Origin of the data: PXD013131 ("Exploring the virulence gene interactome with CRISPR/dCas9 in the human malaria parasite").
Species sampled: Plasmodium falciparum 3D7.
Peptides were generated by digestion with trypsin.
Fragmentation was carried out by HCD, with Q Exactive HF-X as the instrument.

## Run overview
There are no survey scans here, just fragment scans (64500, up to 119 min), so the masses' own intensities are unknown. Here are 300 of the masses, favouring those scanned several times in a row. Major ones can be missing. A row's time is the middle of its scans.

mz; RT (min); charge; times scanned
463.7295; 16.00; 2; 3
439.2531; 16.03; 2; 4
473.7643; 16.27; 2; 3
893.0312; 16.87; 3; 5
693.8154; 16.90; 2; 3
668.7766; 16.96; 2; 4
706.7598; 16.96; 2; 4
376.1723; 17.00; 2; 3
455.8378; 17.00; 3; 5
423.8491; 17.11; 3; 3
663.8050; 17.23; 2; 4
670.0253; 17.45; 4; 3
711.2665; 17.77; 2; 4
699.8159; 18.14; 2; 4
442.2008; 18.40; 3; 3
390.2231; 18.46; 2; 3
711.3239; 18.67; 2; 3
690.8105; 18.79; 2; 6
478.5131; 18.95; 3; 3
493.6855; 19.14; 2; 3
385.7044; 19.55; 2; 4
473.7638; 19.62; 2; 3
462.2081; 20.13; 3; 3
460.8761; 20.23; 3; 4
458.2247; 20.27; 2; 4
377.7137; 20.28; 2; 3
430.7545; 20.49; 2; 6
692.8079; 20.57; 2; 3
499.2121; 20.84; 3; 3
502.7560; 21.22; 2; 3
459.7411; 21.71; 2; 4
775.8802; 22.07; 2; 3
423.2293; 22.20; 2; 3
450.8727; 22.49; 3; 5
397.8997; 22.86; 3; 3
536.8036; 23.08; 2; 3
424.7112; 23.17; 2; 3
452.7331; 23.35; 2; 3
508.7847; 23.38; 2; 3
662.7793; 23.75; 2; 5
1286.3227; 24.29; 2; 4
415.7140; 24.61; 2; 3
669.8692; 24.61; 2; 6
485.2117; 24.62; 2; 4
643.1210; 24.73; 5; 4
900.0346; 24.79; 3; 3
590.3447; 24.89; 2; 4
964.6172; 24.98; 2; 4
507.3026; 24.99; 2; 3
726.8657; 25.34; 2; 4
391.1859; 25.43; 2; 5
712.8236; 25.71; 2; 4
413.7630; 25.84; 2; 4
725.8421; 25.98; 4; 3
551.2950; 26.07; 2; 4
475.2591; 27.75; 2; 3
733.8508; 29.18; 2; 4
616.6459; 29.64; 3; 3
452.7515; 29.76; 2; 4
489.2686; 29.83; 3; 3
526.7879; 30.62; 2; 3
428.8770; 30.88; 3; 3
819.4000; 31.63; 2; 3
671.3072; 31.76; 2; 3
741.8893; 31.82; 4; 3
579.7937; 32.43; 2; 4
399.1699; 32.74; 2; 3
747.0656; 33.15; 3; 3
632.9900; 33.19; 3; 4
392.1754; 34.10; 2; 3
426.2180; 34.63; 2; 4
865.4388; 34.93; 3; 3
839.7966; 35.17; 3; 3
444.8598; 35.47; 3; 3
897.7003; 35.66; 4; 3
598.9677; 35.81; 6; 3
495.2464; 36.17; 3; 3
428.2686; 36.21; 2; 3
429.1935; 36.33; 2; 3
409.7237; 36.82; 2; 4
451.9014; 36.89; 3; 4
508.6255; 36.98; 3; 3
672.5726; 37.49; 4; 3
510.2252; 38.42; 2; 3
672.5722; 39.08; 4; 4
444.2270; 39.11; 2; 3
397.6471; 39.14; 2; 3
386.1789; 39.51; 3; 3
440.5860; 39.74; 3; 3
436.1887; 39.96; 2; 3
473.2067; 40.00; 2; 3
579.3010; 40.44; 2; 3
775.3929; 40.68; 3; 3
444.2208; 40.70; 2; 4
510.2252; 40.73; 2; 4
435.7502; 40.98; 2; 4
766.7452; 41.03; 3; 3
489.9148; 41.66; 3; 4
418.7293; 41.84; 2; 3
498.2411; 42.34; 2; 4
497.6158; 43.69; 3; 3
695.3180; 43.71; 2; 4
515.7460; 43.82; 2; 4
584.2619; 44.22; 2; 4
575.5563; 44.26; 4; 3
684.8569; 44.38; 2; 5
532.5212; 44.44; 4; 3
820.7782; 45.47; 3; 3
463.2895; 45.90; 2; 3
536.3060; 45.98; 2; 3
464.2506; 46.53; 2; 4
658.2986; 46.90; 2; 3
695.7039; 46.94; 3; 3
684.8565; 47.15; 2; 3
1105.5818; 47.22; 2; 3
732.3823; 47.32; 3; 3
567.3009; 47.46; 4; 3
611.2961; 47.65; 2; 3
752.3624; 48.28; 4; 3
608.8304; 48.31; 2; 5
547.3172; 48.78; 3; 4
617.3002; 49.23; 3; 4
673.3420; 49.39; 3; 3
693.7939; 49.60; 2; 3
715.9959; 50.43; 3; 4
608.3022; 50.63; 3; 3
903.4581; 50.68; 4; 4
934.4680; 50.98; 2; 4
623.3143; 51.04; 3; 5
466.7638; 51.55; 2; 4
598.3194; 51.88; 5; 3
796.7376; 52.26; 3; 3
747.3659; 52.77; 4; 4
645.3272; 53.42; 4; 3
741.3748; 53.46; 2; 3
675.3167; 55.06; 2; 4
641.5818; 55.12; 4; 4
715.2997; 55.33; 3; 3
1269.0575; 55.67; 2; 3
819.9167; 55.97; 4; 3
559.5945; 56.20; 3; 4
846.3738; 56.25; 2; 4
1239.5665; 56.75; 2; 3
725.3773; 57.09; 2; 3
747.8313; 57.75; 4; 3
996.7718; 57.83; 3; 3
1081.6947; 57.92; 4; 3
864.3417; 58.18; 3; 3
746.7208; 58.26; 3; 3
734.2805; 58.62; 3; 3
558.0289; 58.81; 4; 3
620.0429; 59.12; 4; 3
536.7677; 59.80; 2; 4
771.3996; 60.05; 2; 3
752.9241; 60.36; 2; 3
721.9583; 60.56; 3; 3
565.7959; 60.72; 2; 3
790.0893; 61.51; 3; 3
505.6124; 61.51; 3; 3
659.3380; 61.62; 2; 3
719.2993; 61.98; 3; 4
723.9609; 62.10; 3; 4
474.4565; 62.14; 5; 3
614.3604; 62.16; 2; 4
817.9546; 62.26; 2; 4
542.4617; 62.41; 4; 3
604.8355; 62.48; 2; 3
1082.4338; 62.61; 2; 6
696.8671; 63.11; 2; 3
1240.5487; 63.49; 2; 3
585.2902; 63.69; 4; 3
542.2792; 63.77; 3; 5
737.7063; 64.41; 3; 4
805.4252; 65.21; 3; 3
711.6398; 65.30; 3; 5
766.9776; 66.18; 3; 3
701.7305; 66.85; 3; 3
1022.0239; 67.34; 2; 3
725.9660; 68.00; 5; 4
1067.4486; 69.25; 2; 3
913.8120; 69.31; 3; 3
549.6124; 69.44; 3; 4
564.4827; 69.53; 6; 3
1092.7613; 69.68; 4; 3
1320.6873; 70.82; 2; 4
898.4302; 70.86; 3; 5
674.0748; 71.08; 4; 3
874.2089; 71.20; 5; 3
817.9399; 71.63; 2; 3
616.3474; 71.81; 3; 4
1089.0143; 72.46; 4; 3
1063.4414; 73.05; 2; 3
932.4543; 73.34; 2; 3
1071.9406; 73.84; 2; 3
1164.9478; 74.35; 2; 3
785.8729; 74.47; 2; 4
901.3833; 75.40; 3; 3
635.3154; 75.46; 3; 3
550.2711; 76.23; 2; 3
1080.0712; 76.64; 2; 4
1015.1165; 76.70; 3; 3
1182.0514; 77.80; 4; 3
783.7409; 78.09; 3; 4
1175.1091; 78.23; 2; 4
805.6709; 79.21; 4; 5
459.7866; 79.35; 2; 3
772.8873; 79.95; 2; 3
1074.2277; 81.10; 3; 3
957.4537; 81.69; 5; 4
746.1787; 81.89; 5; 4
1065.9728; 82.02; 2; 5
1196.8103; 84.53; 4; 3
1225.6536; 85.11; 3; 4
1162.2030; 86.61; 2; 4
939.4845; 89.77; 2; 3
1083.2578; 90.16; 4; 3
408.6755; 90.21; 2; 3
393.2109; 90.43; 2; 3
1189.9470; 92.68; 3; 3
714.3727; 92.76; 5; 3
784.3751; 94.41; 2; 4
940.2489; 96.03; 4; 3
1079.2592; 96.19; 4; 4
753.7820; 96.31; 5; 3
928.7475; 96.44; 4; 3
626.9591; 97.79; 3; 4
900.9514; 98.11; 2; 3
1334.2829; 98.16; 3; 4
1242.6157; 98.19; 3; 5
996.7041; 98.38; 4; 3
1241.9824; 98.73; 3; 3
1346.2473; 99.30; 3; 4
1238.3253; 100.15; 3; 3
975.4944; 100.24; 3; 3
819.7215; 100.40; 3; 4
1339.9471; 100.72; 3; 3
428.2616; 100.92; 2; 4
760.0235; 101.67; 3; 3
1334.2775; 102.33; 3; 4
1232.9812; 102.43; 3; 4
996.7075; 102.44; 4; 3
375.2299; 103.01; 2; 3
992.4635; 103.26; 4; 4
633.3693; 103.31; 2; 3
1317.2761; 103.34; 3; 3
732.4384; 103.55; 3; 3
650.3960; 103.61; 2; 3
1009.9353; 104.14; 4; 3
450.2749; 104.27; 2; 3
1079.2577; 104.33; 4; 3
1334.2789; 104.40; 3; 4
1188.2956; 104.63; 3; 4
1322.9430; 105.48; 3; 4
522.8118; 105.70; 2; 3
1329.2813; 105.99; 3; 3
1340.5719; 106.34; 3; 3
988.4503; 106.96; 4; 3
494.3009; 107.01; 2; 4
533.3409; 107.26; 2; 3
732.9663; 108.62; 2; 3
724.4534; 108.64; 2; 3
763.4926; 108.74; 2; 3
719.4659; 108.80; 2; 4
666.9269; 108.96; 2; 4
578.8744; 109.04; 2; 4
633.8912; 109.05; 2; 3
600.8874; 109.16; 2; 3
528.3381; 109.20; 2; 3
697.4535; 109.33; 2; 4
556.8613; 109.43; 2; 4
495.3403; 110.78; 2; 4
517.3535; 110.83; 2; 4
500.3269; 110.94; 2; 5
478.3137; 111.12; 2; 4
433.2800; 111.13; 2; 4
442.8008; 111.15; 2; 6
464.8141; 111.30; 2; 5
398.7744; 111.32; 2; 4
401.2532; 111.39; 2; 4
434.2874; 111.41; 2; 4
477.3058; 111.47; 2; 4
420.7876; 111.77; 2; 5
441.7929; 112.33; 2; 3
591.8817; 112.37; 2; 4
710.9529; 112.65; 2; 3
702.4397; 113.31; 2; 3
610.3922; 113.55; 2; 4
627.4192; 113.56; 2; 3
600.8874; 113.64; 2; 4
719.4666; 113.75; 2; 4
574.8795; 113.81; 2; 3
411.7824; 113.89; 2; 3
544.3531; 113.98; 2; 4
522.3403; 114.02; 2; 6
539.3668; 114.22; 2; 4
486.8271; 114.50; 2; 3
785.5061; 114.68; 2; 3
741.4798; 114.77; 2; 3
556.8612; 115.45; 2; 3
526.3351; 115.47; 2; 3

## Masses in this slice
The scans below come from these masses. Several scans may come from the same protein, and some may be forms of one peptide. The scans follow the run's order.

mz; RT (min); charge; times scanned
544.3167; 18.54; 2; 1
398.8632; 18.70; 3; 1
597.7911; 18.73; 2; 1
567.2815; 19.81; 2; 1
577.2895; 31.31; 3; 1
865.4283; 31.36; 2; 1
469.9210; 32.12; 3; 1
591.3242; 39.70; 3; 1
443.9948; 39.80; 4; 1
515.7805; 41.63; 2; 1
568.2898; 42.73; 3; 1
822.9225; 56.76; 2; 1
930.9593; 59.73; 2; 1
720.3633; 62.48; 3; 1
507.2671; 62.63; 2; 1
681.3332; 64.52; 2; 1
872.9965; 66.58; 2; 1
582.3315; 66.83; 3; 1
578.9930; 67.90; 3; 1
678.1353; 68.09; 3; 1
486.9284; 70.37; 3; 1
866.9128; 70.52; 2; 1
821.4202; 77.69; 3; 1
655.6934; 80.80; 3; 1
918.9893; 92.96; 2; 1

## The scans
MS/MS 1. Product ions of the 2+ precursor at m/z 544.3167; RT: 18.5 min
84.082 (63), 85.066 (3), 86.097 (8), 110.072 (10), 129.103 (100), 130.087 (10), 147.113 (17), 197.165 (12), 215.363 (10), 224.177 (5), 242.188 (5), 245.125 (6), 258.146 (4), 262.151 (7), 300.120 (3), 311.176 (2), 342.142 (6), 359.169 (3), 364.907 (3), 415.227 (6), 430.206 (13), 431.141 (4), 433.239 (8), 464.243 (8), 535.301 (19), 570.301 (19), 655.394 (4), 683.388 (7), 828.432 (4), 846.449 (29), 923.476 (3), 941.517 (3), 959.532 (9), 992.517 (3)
First choice: KIYIHGTQK (almost certain)
From: PRE-binding protein (PF3D7_1011800, Q8IJS7)
Labelled peaks: immonium K-NH3 = 84.082, immonium L/I = 86.097, immonium H = 110.072, y1-H2O = 129.103, y1-NH3 = 130.087, y1 = 147.113, b2-H2O = 224.177, b2 = 242.188, y2-NH3 = 258.146, y4-H2O = 415.227, y4 = 433.239, y5 = 570.301, b5 = 655.394, y6 = 683.388, y7-H2O = 828.432, y7 = 846.449, b8 = 941.517, y8 = 959.532

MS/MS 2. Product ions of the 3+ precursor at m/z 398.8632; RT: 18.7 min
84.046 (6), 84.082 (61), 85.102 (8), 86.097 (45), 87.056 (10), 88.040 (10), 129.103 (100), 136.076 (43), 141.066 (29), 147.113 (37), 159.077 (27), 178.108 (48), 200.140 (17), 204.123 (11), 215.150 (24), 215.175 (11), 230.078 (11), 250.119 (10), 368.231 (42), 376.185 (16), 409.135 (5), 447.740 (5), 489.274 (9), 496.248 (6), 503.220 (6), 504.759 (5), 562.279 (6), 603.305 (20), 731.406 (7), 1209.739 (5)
First choice: ADNYKNINDK (almost certain)
From: PRE-binding protein (PF3D7_1011800, Q8IJS7)
Labelled peaks: immonium K-NH3 = 84.082, immonium L/I = 86.097, immonium N = 87.056, immonium D = 88.040, y1-H2O = 129.103, immonium Y = 136.076, y1 = 147.113, a2 = 159.077, y3 = 376.185, y7²⁺ = 447.740, y4 = 489.274, y8-NH3²⁺ = 496.248, y8²⁺ = 504.759, y9²⁺ = 562.279, y5 = 603.305, y6 = 731.406

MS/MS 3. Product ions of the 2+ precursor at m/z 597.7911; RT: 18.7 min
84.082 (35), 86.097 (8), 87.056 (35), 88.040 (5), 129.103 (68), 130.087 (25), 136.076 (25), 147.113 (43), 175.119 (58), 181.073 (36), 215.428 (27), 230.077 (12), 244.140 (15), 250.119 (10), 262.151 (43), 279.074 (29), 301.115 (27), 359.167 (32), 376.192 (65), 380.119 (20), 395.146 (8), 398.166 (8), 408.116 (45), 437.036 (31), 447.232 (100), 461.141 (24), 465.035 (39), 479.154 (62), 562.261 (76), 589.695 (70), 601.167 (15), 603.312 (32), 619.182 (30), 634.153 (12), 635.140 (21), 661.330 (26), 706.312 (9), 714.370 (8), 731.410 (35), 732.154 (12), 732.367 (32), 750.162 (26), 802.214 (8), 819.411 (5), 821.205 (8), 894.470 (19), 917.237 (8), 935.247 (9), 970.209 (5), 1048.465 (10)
Same neutral mass as scan 2, in a different charge state and at about the same time. Recurring here: that scan's y1, y5 and y6.
First choice: ADNYKNINDK (almost certain)
From: PRE-binding protein (PF3D7_1011800, Q8IJS7)
Labelled peaks: immonium K-NH3 = 84.082, immonium L/I = 86.097, immonium N = 87.056, immonium D = 88.040, y1-H2O = 129.103, y1-NH3 = 130.087, immonium Y = 136.076, y1 = 147.113, b3 = 301.115, y5 = 603.312, b6 = 706.312, y6-NH3 = 714.370, y6 = 731.410, b7 = 819.411, y7 = 894.470, b9 = 1048.465

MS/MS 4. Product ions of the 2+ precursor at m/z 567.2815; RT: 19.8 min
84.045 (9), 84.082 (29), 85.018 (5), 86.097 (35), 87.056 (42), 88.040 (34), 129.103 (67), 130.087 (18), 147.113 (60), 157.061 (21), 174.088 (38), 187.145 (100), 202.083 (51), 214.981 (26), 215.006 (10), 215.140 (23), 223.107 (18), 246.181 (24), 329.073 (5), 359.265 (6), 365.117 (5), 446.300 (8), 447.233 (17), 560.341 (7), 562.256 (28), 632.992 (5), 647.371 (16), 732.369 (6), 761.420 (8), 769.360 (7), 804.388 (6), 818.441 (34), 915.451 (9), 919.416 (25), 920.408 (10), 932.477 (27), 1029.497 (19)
First choice: NSNGNSNSIVK (almost certain)
From: Protein transport protein Sec61 subunit beta (PF3D7_0821800, C0H4W6)
Labelled peaks: immonium K-NH3 = 84.082, immonium L/I = 86.097, a1 = 87.056, y1-H2O = 129.103, y1-NH3 = 130.087, y1 = 147.113, a2 = 174.088, b2 = 202.083, y2 = 246.181, y3 = 359.265, y4 = 446.300, y5 = 560.341, y6 = 647.371, y7 = 761.420, y8 = 818.441, y9-NH3 = 915.451, y9 = 932.477

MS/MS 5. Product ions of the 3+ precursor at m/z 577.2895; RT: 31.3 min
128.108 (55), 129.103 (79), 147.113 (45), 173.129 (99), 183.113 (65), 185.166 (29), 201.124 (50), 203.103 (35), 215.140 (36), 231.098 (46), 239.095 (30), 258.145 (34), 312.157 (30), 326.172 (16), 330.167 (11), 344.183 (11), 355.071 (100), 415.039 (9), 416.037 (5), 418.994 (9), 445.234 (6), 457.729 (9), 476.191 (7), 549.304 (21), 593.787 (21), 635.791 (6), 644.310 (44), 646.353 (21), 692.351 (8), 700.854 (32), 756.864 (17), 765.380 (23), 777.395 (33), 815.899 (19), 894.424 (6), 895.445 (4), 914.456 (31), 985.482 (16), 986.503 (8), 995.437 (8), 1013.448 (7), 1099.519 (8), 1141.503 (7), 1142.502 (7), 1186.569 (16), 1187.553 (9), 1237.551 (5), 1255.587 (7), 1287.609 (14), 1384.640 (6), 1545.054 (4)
First choice: VTELTSNAHMNGSIQK (almost certain)
From: PRE-binding protein (PF3D7_1011800, Q8IJS7)
Labelled peaks: y1-H2O = 129.103, y1 = 147.113, a2 = 173.129, b2-H2O = 183.113, b2 = 201.124, internal TE-CO = 203.103, internal LT = 215.140, internal TE = 231.098, y2-NH3 = 258.145, b3-H2O = 312.157, internal TEL-H2O = 326.172, b3 = 330.167, internal TEL = 344.183, internal TELT = 445.234, y8²⁺ = 457.729, y11²⁺ = 593.787, y12-NH3²⁺ = 635.791, y12²⁺ = 644.310, y6 = 646.353, y13²⁺ = 700.854, y14-NH3²⁺ = 756.864, y14²⁺ = 765.380, y7 = 777.395, y15²⁺ = 815.899, y8 = 914.456, y9 = 985.482, y11 = 1186.569, b12 = 1255.587, y12 = 1287.609

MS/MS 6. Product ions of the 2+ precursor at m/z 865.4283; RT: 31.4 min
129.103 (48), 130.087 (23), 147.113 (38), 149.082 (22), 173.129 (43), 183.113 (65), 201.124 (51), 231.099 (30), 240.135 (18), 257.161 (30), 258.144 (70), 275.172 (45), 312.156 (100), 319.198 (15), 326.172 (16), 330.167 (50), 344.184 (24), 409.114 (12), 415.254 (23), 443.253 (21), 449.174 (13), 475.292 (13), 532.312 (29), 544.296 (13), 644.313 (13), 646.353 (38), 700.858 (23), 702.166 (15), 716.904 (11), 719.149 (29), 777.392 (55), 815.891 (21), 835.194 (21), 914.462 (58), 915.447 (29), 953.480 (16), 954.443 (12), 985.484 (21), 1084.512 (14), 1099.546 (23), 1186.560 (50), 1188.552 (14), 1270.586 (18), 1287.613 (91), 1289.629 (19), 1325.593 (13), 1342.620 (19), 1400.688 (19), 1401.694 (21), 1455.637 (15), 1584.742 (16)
The same neutral mass as scan 5, in a different charge state and at about the same time. Shared peaks include scan 5's y7, y8, y9, y11, y12, y12²⁺, y13²⁺ and y15²⁺.
First choice: VTELTSNAHMNGSIQK (almost certain)
From: PRE-binding protein (PF3D7_1011800, Q8IJS7)
Labelled peaks: y1-H2O = 129.103, y1-NH3 = 130.087, y1 = 147.113, a2 = 173.129, b2-H2O = 183.113, b2 = 201.124, internal TE = 231.099, y2-H2O = 257.161, y2-NH3 = 258.144, y2 = 275.172, b3-H2O = 312.156, internal TEL-H2O = 326.172, b3 = 330.167, internal TEL = 344.184, a4 = 415.254, b4 = 443.253, y4 = 475.292, y5 = 532.312, b5 = 544.296, y12²⁺ = 644.313, y6 = 646.353, y13²⁺ = 700.858, y7 = 777.392, y15²⁺ = 815.891, y8 = 914.462, b9 = 953.480, y9 = 985.484, b10 = 1084.512, y10 = 1099.546, y11 = 1186.560, y12-NH3 = 1270.586, y12 = 1287.613, b13-NH3 = 1325.593, b13 = 1342.620, y13 = 1400.688, y13 13C = 1401.694

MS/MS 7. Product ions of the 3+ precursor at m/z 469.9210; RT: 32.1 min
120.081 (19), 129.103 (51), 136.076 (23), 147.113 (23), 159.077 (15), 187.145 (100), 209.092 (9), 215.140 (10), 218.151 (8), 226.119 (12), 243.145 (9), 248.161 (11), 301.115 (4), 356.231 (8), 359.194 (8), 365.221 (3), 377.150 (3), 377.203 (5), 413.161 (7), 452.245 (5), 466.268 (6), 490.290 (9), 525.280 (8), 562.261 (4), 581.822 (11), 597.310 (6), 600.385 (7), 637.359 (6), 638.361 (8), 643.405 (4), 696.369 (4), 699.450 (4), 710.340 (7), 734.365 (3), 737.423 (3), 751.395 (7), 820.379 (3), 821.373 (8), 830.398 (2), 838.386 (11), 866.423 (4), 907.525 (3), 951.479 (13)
First choice: TINKIQEDTFAK (almost certain)
From: PRE-binding protein (PF3D7_1011800, Q8IJS7)
Labelled peaks: immonium F = 120.081, y1-H2O = 129.103, y1 = 147.113, a2 = 187.145, b2 = 215.140, y2 = 218.151, internal NK = 243.145, internal INK = 356.231, y3 = 365.221, y4 = 466.268, y10²⁺ = 597.310, y6 = 710.340, y7-H2O = 820.379, y7-NH3 = 821.373, y7 = 838.386, y8 = 951.479

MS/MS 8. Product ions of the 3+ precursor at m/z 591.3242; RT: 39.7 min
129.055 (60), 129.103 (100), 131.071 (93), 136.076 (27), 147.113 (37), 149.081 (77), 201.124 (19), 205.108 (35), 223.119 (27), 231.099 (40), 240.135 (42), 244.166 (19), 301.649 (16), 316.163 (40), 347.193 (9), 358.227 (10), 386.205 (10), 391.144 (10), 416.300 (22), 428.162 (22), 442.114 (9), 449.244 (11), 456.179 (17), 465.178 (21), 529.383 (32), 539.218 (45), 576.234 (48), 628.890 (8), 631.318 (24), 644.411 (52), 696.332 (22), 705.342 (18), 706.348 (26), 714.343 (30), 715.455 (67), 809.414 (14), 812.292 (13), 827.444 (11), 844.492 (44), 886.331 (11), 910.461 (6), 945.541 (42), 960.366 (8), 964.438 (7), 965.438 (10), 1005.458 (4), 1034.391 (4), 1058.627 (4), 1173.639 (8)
First choice: EKQNVDITEADIIRK (almost certain)
From: PRE-binding protein (PF3D7_1011800, Q8IJS7)
Labelled peaks: y1-H2O = 129.103, y1 = 147.113, b2-H2O = 240.135, y6²⁺ = 358.227, b3 = 386.205, y3 = 416.300, y4 = 529.383, y5 = 644.411, b6-H2O = 696.332, b6 = 714.343, y6 = 715.455, b7-H2O = 809.414, y7 = 844.492, b8-H2O = 910.461, y8 = 945.541, y9 = 1058.627, y10 = 1173.639

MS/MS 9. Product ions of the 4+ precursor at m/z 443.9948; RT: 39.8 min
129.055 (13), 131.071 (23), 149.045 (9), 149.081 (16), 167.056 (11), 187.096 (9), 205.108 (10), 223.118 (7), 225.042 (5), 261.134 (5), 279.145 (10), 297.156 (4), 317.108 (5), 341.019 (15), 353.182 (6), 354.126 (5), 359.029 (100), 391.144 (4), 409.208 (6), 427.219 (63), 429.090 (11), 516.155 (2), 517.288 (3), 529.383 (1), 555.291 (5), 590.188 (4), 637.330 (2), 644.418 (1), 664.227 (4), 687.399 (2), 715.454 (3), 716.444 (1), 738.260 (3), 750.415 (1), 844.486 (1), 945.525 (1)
First choice: EKQNVDITEADIIRK isolated at M+1 (highly likely)
From: PRE-binding protein (PF3D7_1011800, Q8IJS7)
Labelled peaks: y4 = 529.383, y5 = 644.418, y6 = 715.454, y7 = 844.486, y8 = 945.525

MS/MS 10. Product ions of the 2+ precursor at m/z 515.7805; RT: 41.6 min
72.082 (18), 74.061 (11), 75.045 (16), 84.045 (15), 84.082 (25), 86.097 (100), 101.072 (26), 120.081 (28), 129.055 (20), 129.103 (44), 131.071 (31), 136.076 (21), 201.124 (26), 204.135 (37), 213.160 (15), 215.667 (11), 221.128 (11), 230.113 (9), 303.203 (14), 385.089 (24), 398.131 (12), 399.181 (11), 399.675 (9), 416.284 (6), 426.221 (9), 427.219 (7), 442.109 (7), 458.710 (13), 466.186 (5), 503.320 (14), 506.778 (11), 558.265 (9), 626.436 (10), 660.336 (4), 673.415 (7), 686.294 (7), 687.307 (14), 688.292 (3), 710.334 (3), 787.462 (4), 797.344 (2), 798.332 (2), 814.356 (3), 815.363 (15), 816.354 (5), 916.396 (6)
First choice: QDNGLSLVGK (almost certain)
From: PRE-binding protein (PF3D7_1011800, Q8IJS7)
Labelled peaks: immonium V = 72.082, immonium Q-NH3 = 84.045, immonium K-NH3 = 84.082, immonium L/I = 86.097, a1 = 101.072, y1-H2O = 129.103, y2 = 204.135, y3 = 303.203, b4-NH3 = 398.131, y4 = 416.284, y5 = 503.320, prec-H2O²⁺ = 506.778, y7 = 673.415, b7-H2O = 710.334, y8 = 787.462

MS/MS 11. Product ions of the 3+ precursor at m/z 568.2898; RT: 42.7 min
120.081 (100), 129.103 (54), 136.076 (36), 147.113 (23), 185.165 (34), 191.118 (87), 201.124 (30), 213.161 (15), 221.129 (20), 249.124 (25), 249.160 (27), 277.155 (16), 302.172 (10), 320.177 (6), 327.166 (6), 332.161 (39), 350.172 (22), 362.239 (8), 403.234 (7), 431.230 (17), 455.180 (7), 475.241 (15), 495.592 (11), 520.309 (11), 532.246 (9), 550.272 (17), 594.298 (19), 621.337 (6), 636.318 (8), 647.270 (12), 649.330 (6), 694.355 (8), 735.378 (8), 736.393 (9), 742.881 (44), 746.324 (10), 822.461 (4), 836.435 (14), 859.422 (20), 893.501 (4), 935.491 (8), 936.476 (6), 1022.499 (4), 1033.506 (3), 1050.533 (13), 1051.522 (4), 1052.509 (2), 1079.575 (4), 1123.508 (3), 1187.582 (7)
First choice: AFPSLHDVTNMQSKK (almost certain)
From: PRE-binding protein (PF3D7_1011800, Q8IJS7)
Labelled peaks: immonium F = 120.081, y1-H2O = 129.103, y1 = 147.113, a2 = 191.118, internal SL = 201.124, y5-H2O²⁺ = 302.172, internal FPS = 332.161, y3 = 362.239, y13³⁺ = 495.592, y10²⁺ = 594.298, y5 = 621.337, internal PSLHDV = 649.330, y12²⁺ = 694.355, y6 = 735.378, y13²⁺ = 742.881, y7 = 836.435, y8 = 935.491, y9-NH3 = 1033.506, y9 = 1050.533, y10 = 1187.582

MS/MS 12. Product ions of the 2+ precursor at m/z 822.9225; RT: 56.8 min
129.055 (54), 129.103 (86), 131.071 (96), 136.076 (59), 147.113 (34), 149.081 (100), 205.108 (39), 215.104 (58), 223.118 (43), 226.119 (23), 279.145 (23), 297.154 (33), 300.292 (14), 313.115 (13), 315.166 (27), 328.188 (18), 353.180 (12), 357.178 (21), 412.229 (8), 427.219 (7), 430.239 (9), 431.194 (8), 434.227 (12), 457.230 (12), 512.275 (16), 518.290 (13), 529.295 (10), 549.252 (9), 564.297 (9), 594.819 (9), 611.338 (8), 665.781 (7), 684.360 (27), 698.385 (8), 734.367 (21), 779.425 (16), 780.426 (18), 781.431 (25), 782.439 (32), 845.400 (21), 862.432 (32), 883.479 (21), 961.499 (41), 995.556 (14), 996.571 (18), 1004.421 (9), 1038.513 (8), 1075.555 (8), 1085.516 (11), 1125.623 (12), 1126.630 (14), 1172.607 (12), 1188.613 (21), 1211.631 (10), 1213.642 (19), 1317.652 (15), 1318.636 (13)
First choice: DVLENLVQSEGKEGK (almost certain)
From: PRE-binding protein (PF3D7_1011800, Q8IJS7)
Labelled peaks: y1-H2O = 129.103, y1 = 147.113, b2 = 215.104, y3-H2O = 315.166, b3 = 328.188, internal LEN = 357.178, b4 = 457.230, y5 = 518.290, y11²⁺ = 594.819, b6 = 684.360, y7 = 734.367, y8-NH3 = 845.400, y8 = 862.432, y9 = 961.499, y11 = 1188.613, y12 = 1317.652

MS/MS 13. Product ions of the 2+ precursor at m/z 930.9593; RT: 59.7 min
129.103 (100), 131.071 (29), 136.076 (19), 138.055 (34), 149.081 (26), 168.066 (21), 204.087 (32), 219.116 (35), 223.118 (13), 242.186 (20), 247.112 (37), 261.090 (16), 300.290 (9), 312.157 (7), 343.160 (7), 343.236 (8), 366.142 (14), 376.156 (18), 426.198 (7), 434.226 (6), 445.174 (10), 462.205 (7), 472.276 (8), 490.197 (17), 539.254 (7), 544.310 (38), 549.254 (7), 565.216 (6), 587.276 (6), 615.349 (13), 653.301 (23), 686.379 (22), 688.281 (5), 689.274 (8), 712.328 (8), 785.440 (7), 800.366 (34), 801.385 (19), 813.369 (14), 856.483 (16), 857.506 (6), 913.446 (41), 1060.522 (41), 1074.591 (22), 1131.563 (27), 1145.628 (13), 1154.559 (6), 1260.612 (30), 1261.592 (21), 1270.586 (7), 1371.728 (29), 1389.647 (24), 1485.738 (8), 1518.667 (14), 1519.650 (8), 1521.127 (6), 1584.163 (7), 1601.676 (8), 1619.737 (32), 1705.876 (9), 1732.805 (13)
First choice: KLTEEEAFLFNSNYR (almost certain)
From: PRE-binding protein (PF3D7_1011800, Q8IJS7)
Labelled peaks: immonium Y = 136.076, b2 = 242.186, b3 = 343.236, b4 = 472.276, y4 = 539.254, y5 = 653.301, y6 = 800.366, b7 = 801.385, y7 = 913.446, y8 = 1060.522, y9 = 1131.563, y10 = 1260.612, y11 = 1389.647, y12 = 1518.667, y13 = 1619.737, y14 = 1732.805

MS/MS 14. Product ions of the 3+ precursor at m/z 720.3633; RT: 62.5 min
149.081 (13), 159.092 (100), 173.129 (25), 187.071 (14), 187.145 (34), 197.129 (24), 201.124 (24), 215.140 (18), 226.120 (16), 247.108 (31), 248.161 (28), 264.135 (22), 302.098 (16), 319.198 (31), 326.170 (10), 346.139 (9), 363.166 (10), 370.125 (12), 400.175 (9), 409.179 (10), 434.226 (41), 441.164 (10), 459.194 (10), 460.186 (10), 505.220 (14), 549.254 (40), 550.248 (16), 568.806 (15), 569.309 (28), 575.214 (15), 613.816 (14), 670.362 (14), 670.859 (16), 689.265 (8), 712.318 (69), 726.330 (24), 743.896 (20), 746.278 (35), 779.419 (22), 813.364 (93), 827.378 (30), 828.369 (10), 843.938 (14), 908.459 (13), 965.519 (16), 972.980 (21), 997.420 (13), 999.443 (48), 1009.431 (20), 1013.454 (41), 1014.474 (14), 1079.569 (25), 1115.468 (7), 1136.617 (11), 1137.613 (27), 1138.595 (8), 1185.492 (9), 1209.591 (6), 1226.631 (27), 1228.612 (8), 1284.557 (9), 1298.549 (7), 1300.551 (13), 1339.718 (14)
First choice: LTEEEAFLFNSNYRGQIK (almost certain)
From: PRE-binding protein (PF3D7_1011800, Q8IJS7)
Labelled peaks: a2 = 187.145, b2-H2O = 197.129, b2 = 215.140, b3-H2O = 326.170, y10²⁺ = 613.816, y11²⁺ = 670.362, y11²⁺ 13C = 670.859, y12²⁺ = 743.896, y13²⁺ = 779.419, y14²⁺ = 843.938, y15²⁺ = 908.459, y8 = 965.519, y16²⁺ = 972.980, y9 = 1079.569, y10 = 1226.631, y11 = 1339.718

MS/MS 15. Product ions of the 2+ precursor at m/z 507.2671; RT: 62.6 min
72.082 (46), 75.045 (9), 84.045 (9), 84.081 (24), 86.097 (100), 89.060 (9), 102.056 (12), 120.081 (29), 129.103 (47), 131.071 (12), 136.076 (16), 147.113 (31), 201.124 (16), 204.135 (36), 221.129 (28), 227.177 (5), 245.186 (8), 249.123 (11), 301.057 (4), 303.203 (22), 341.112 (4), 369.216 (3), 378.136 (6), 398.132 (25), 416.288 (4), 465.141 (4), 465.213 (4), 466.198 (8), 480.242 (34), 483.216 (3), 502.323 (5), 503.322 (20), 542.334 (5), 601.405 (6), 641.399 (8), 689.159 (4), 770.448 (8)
Compared with scan 10, this peptide measures about 17.03 Da lighter. The peaks in common include that scan's y2, y3, y4 and y5.
First choice: (-17.03)-QDNGLSLVGK (almost certain)
From: PRE-binding protein (PF3D7_1011800, Q8IJS7)
Labelled peaks: immonium V = 72.082, a1 = 84.045, immonium K-NH3 = 84.081, immonium L/I = 86.097, y1-H2O = 129.103, y1 = 147.113, internal LS = 201.124, y2 = 204.135, y3 = 303.203, b3 = 341.112, b4 = 398.132, y4 = 416.288, y5 = 503.322, y8-NH3 = 770.448

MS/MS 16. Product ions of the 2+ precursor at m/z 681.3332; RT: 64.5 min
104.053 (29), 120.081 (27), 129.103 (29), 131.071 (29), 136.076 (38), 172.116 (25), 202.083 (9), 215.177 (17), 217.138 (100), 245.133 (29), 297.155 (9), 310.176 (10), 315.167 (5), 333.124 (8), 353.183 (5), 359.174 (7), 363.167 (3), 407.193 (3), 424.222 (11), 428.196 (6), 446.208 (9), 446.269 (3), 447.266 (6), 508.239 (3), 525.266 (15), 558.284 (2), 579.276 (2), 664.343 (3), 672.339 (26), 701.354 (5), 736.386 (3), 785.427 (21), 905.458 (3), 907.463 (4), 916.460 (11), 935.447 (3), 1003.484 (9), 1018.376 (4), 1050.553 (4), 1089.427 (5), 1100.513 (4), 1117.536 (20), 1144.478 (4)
First choice: MLNSMIFTNYK (almost certain)
From: Armadillo repeat protein (PF3D7_1456700, Q8IKR2)
Labelled peaks: immonium M = 104.053, immonium F = 120.081, y1-H2O = 129.103, immonium Y = 136.076, internal NS = 202.083, a2 = 217.138, b2 = 245.133, internal LNS-H2O = 297.155, y2 = 310.176, internal LNS = 315.167, internal NSM = 333.124, b3 = 359.174, internal FTN = 363.167, y3-NH3 = 407.193, y3 = 424.222, b4-H2O = 428.196, b4 = 446.208, y4-NH3 = 508.239, y4 = 525.266, y5 = 672.339, y6 = 785.427, y7 = 916.460, y8 = 1003.484, y9-NH3 = 1100.513, y9 = 1117.536

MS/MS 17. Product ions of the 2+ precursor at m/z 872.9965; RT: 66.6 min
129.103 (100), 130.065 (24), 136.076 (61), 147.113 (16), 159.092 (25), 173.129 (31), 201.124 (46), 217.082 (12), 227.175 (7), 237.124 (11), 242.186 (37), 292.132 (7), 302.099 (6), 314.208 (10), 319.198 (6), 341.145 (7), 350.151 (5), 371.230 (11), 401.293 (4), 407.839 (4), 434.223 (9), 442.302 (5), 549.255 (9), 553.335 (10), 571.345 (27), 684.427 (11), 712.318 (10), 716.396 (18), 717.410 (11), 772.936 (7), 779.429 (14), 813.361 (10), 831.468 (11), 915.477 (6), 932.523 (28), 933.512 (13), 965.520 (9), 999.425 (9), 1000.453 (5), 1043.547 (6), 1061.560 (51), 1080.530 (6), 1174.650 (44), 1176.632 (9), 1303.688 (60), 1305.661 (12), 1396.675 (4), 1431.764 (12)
First choice: SILKEIETNTNTLIR (almost certain)
From: PRE-binding protein (PF3D7_1011800, Q8IJS7)
Labelled peaks: a2 = 173.129, b2 = 201.124, internal IL = 227.175, internal LK = 242.186, b3 = 314.208, internal LKE = 371.230, y3 = 401.293, b4 = 442.302, b5-H2O = 553.335, b5 = 571.345, b6 = 684.427, y12²⁺ = 716.396, y13²⁺ = 772.936, y7 = 831.468, y8 = 932.523, y9-H2O = 1043.547, y9 = 1061.560, y10 = 1174.650, y11 = 1303.688

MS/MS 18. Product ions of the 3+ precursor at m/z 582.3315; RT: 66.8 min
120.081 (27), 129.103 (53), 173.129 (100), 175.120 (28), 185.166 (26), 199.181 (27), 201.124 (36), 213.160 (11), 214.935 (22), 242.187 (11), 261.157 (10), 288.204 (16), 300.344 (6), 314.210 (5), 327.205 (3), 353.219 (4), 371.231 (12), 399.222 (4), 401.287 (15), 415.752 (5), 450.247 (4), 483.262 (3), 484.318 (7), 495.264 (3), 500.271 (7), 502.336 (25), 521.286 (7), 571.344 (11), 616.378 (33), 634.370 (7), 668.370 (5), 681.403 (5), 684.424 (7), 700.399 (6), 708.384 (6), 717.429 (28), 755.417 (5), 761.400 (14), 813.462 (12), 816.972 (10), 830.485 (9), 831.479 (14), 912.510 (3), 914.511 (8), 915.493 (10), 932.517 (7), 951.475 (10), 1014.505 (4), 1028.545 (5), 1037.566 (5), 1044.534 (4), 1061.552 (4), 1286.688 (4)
Same neutral mass as scan 17, at another charge and at about the same time. Recurring here: that scan's b2, b3, b5, b6, y3, y7, y8 and y9.
First choice: SILKEIETNTNTLIR (almost certain)
From: PRE-binding protein (PF3D7_1011800, Q8IJS7)
Labelled peaks: a2 = 173.129, y1 = 175.120, b2 = 201.124, internal LK = 242.187, y2 = 288.204, b3 = 314.210, internal LKE-H2O = 353.219, internal LKE = 371.231, y3 = 401.287, y4-H2O = 484.318, internal KEIE = 500.271, y4 = 502.336, b5 = 571.344, y5 = 616.378, b6 = 684.424, y6-NH3 = 700.399, y6 = 717.429, b7 = 813.462, y7 = 831.479, b8 = 914.511, y8-NH3 = 915.493, y8 = 932.517, b9 = 1028.545, y9-NH3 = 1044.534, y9 = 1061.552

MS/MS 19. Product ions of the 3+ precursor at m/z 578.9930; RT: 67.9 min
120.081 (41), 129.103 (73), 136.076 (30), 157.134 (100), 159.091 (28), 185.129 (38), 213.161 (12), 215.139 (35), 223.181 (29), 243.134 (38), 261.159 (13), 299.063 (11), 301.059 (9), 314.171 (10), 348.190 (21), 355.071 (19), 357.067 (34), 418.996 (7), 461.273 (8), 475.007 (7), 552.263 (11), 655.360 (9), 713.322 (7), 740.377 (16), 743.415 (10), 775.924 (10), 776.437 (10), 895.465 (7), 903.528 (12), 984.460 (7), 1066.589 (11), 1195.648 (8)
First choice: ALEILEYSKNIISNK (almost certain)
From: PRE-binding protein (PF3D7_1011800, Q8IJS7)
Labelled peaks: y1-H2O = 129.103, immonium Y = 136.076, a2 = 157.134, b2 = 185.129, y2 = 261.159, b3 = 314.171, y3 = 348.190, y4 = 461.273, y13²⁺ = 775.924, y8 = 903.528, y9 = 1066.589, y10 = 1195.648

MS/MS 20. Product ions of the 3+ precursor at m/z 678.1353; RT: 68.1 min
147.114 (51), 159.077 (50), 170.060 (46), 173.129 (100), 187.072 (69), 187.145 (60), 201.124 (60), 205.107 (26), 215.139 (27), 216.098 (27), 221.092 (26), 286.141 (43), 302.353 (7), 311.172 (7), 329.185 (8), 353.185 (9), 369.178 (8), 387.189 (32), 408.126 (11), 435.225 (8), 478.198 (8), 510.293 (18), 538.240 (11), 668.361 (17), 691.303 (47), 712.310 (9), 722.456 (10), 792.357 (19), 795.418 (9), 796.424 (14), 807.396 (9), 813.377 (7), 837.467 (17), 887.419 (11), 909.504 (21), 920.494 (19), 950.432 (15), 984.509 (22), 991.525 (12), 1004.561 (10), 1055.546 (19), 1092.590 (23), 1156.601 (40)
First choice: none found

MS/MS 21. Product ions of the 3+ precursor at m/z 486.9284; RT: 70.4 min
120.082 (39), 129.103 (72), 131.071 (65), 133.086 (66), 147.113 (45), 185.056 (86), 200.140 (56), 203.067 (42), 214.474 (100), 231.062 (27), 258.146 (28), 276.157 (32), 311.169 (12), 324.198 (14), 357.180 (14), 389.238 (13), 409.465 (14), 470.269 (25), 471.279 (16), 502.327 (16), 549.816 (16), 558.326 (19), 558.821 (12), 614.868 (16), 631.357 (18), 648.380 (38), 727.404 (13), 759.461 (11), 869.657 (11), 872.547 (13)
First choice: DDIENLKELIEK (almost certain)
From: PRE-binding protein (PF3D7_1011800, Q8IJS7)
Labelled peaks: y1-H2O = 129.103, y1 = 147.113, a2 = 203.067, b2 = 231.062, y2-H2O = 258.146, y2 = 276.157, internal IEN = 357.180, y3 = 389.238, y4 = 502.327, y9-NH3²⁺ = 549.816, y9²⁺ = 558.326, y10²⁺ = 614.868, y5 = 631.357, y6 = 759.461, y7 = 872.547

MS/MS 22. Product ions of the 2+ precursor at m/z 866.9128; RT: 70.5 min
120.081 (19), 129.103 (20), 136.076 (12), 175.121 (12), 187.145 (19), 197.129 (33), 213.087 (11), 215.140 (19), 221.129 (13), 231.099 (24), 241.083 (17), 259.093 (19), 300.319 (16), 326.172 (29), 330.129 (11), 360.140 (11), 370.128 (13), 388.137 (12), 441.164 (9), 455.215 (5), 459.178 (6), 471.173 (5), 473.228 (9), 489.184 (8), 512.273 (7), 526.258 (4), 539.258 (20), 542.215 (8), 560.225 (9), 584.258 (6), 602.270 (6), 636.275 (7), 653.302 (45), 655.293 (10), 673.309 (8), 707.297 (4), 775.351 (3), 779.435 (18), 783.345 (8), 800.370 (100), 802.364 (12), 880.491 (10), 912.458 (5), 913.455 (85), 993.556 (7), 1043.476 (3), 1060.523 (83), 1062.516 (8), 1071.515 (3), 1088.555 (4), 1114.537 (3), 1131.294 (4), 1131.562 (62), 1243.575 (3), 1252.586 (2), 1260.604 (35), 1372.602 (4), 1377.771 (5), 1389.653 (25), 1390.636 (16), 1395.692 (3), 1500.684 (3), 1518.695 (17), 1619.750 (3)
Compared with scan 13, this peptide measures about 128.09 Da lighter. The peaks in common include that scan's y6, y7, y8, y9, y10, y11, y12 and y13. Shifted by that mass: that scan's b3 to 215.140 (b2 here).
First choice: LTEEEAFLFNSNYR (almost certain)
From: PRE-binding protein (PF3D7_1011800, Q8IJS7)
Labelled peaks: immonium F = 120.081, immonium Y = 136.076, y1 = 175.121, a2 = 187.145, b2-H2O = 197.129, internal TE-H2O = 213.087, b2 = 215.140, internal TE = 231.099, internal EE-H2O = 241.083, internal EE = 259.093, b3-H2O = 326.172, internal EEA = 330.129, internal TEE = 360.140, internal EEE-H2O = 370.128, internal EEE = 388.137, b4-H2O = 455.215, b4 = 473.228, internal TEEE = 489.184, y4 = 539.258, b5-H2O = 584.258, b5 = 602.270, y5-NH3 = 636.275, y5 = 653.302, b6-H2O = 655.293, b6 = 673.309, y6-NH3 = 783.345, y6 = 800.370, b7-H2O = 802.364, y7 = 913.455, y8 = 1060.523, b9-H2O = 1062.516, y9-NH3 = 1114.537, y9 = 1131.562, y10-NH3 = 1243.575, y10 = 1260.604, y11-NH3 = 1372.602, y11 = 1389.653, y12-H2O = 1500.684, y12 = 1518.695, y13 = 1619.750

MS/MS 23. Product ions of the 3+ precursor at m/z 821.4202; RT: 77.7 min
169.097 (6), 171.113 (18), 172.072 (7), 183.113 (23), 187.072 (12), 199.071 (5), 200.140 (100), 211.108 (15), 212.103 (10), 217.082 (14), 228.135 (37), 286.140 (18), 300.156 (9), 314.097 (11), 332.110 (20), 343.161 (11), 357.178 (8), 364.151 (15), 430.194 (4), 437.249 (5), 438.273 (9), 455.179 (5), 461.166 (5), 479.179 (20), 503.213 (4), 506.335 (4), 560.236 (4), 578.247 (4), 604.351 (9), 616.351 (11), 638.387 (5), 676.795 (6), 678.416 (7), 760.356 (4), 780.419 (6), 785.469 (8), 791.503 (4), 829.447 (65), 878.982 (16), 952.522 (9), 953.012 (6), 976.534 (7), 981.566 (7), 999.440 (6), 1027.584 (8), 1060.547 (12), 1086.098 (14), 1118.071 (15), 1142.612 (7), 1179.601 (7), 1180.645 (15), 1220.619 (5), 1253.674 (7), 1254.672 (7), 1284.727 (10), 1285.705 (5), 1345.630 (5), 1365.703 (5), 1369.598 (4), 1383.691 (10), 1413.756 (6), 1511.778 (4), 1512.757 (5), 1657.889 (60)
First choice: NLDSEFVPFEEKEIFSLYKK (almost certain)
From: PRE-binding protein (PF3D7_1011800, Q8IJS7)
Labelled peaks: internal SE-H2O = 199.071, a2 = 200.140, b2-NH3 = 211.108, internal SE = 217.082, b2 = 228.135, internal DSE-H2O = 314.097, internal DSE = 332.110, b3 = 343.161, internal SEF = 364.151, b4 = 430.194, y3 = 438.273, internal DSEF = 479.179, internal PFEE = 503.213, y5 = 638.387, internal PFEEKE = 760.356, y6 = 785.469, y13²⁺ = 829.447, y14²⁺ = 878.982, y15²⁺ = 952.522, y8 = 1027.584, y17²⁺ = 1060.547, y18²⁺ = 1118.071, y10 = 1284.727, y11 = 1413.756, y13 = 1657.889

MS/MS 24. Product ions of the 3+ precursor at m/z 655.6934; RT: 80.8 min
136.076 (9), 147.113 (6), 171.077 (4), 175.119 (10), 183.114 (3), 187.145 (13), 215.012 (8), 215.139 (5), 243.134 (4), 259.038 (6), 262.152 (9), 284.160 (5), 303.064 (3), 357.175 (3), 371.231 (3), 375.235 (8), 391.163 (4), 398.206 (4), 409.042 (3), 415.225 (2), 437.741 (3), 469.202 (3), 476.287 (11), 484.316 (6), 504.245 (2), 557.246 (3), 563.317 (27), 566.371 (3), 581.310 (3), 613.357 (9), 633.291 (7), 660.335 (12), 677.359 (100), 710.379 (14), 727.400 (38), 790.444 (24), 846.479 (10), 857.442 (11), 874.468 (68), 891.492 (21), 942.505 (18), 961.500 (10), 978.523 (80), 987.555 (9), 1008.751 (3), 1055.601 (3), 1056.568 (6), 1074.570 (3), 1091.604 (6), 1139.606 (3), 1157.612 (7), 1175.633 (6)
First choice: KIEIENFISTINSTISR (almost certain)
From: PRE-binding protein (PF3D7_1011800, Q8IJS7)
Labelled peaks: y1 = 175.119, internal TI-CO = 187.145, internal TI = 215.139, internal IE = 243.134, y2 = 262.152, internal IEN = 357.175, b3 = 371.231, y3 = 375.235, internal ENF = 391.163, b7²⁺ = 437.741, y4 = 476.287, b4 = 484.316, internal IENF = 504.245, y5 = 563.317, b5 = 613.357, y6-NH3 = 660.335, y6 = 677.359, b6-NH3 = 710.379, b6 = 727.400, y7 = 790.444, a7 = 846.479, b7-NH3 = 857.442, b7 = 874.468, y8 = 891.492, y9-NH3 = 961.500, y9 = 978.523, b8 = 987.555, b9-H2O = 1056.568, y10 = 1091.604, b10 = 1175.633

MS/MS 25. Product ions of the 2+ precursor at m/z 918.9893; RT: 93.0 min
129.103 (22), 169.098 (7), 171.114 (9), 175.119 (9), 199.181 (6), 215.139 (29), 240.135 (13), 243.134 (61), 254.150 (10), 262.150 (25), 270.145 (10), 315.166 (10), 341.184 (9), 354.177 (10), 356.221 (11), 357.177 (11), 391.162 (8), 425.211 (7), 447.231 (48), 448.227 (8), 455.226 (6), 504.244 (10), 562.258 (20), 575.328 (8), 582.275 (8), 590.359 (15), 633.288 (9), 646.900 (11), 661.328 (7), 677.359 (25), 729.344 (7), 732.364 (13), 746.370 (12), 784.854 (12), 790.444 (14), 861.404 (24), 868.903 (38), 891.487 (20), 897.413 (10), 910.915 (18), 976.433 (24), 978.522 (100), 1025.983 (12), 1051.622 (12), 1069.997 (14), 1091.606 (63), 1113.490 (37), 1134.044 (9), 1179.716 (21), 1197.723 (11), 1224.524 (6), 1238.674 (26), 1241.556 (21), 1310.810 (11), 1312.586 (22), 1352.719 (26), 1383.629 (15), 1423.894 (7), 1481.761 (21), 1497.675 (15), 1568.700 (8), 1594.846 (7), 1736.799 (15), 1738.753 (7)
Compared with scan 24, the neutral mass is about 128.09 Da lighter. The peaks in common include that scan's y1, y2, y6, y7, y8, y9 and y10. Moved by the same mass: that scan's b3 to 243.134 (b2 here), b4 to 356.221 (b3 here), b7 to 746.370 (b6 here).
First choice: IEIENFISTINSTISR (almost certain)
From: PRE-binding protein (PF3D7_1011800, Q8IJS7)
Labelled peaks: y1 = 175.119, a2 = 215.139, b2 = 243.134, y2 = 262.150, internal INS = 315.166, b3 = 356.221, internal IEN = 357.177, internal ENF = 391.162, internal IENF = 504.244, b5-NH3 = 582.275, y6 = 677.359, b6-NH3 = 729.344, b6 = 746.370, y7 = 790.444, y8 = 891.487, y9 = 978.522, y10 = 1091.606, y11 = 1238.674, y12 = 1352.719, y13 = 1481.761, y14 = 1594.846

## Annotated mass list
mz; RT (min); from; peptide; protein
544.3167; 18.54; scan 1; KIYIHGTQK; PRE-binding protein (Q8IJS7)
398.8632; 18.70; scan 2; ADNYKNINDK; PRE-binding protein (Q8IJS7)
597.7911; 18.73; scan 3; ADNYKNINDK; PRE-binding protein (Q8IJS7)
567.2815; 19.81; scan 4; NSNGNSNSIVK; Protein transport protein Sec61 subunit beta (C0H4W6)
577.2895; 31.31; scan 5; VTELTSNAHMNGSIQK; PRE-binding protein (Q8IJS7)
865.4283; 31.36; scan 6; VTELTSNAHMNGSIQK; PRE-binding protein (Q8IJS7)
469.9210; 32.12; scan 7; TINKIQEDTFAK; PRE-binding protein (Q8IJS7)
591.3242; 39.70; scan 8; EKQNVDITEADIIRK; PRE-binding protein (Q8IJS7)
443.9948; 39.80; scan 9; EKQNVDITEADIIRK isolated at M+1; PRE-binding protein (Q8IJS7)
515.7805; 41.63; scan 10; QDNGLSLVGK; PRE-binding protein (Q8IJS7)
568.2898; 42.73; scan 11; AFPSLHDVTNMQSKK; PRE-binding protein (Q8IJS7)
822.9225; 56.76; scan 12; DVLENLVQSEGKEGK; PRE-binding protein (Q8IJS7)
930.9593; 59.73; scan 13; KLTEEEAFLFNSNYR; PRE-binding protein (Q8IJS7)
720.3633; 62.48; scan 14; LTEEEAFLFNSNYRGQIK; PRE-binding protein (Q8IJS7)
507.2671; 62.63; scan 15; (-17.03)-QDNGLSLVGK; PRE-binding protein (Q8IJS7)
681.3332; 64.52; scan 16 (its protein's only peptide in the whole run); MLNSMIFTNYK; Armadillo repeat protein (Q8IKR2) (rests on one peptide)
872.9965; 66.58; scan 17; SILKEIETNTNTLIR; PRE-binding protein (Q8IJS7)
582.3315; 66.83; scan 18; SILKEIETNTNTLIR; PRE-binding protein (Q8IJS7)
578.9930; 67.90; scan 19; ALEILEYSKNIISNK; PRE-binding protein (Q8IJS7)
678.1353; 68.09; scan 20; unlabelled; -
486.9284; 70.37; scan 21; DDIENLKELIEK; PRE-binding protein (Q8IJS7)
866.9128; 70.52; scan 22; LTEEEAFLFNSNYR; PRE-binding protein (Q8IJS7)
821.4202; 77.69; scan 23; NLDSEFVPFEEKEIFSLYKK; PRE-binding protein (Q8IJS7)
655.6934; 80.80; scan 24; KIEIENFISTINSTISR; PRE-binding protein (Q8IJS7)
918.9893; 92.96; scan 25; IEIENFISTINSTISR; PRE-binding protein (Q8IJS7)

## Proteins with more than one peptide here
- Scans 1, 2, 3, 5, 6, 7, 8, 9, 10, 11, 12, 13, 14, 15, 17, 18, 19, 21, 22, 23, 24 and 25: 17 peptides of PRE-binding protein (PF3D7_1011800, Q8IJS7). These scans cover residues 49-64, 272-281, 289-305, 415-429, 572-583, 613-627, 662-681, 700-709, 716-730, 735-753, 851-865, 897-908, 918-926 and 1018-1032 of its 1139 residues.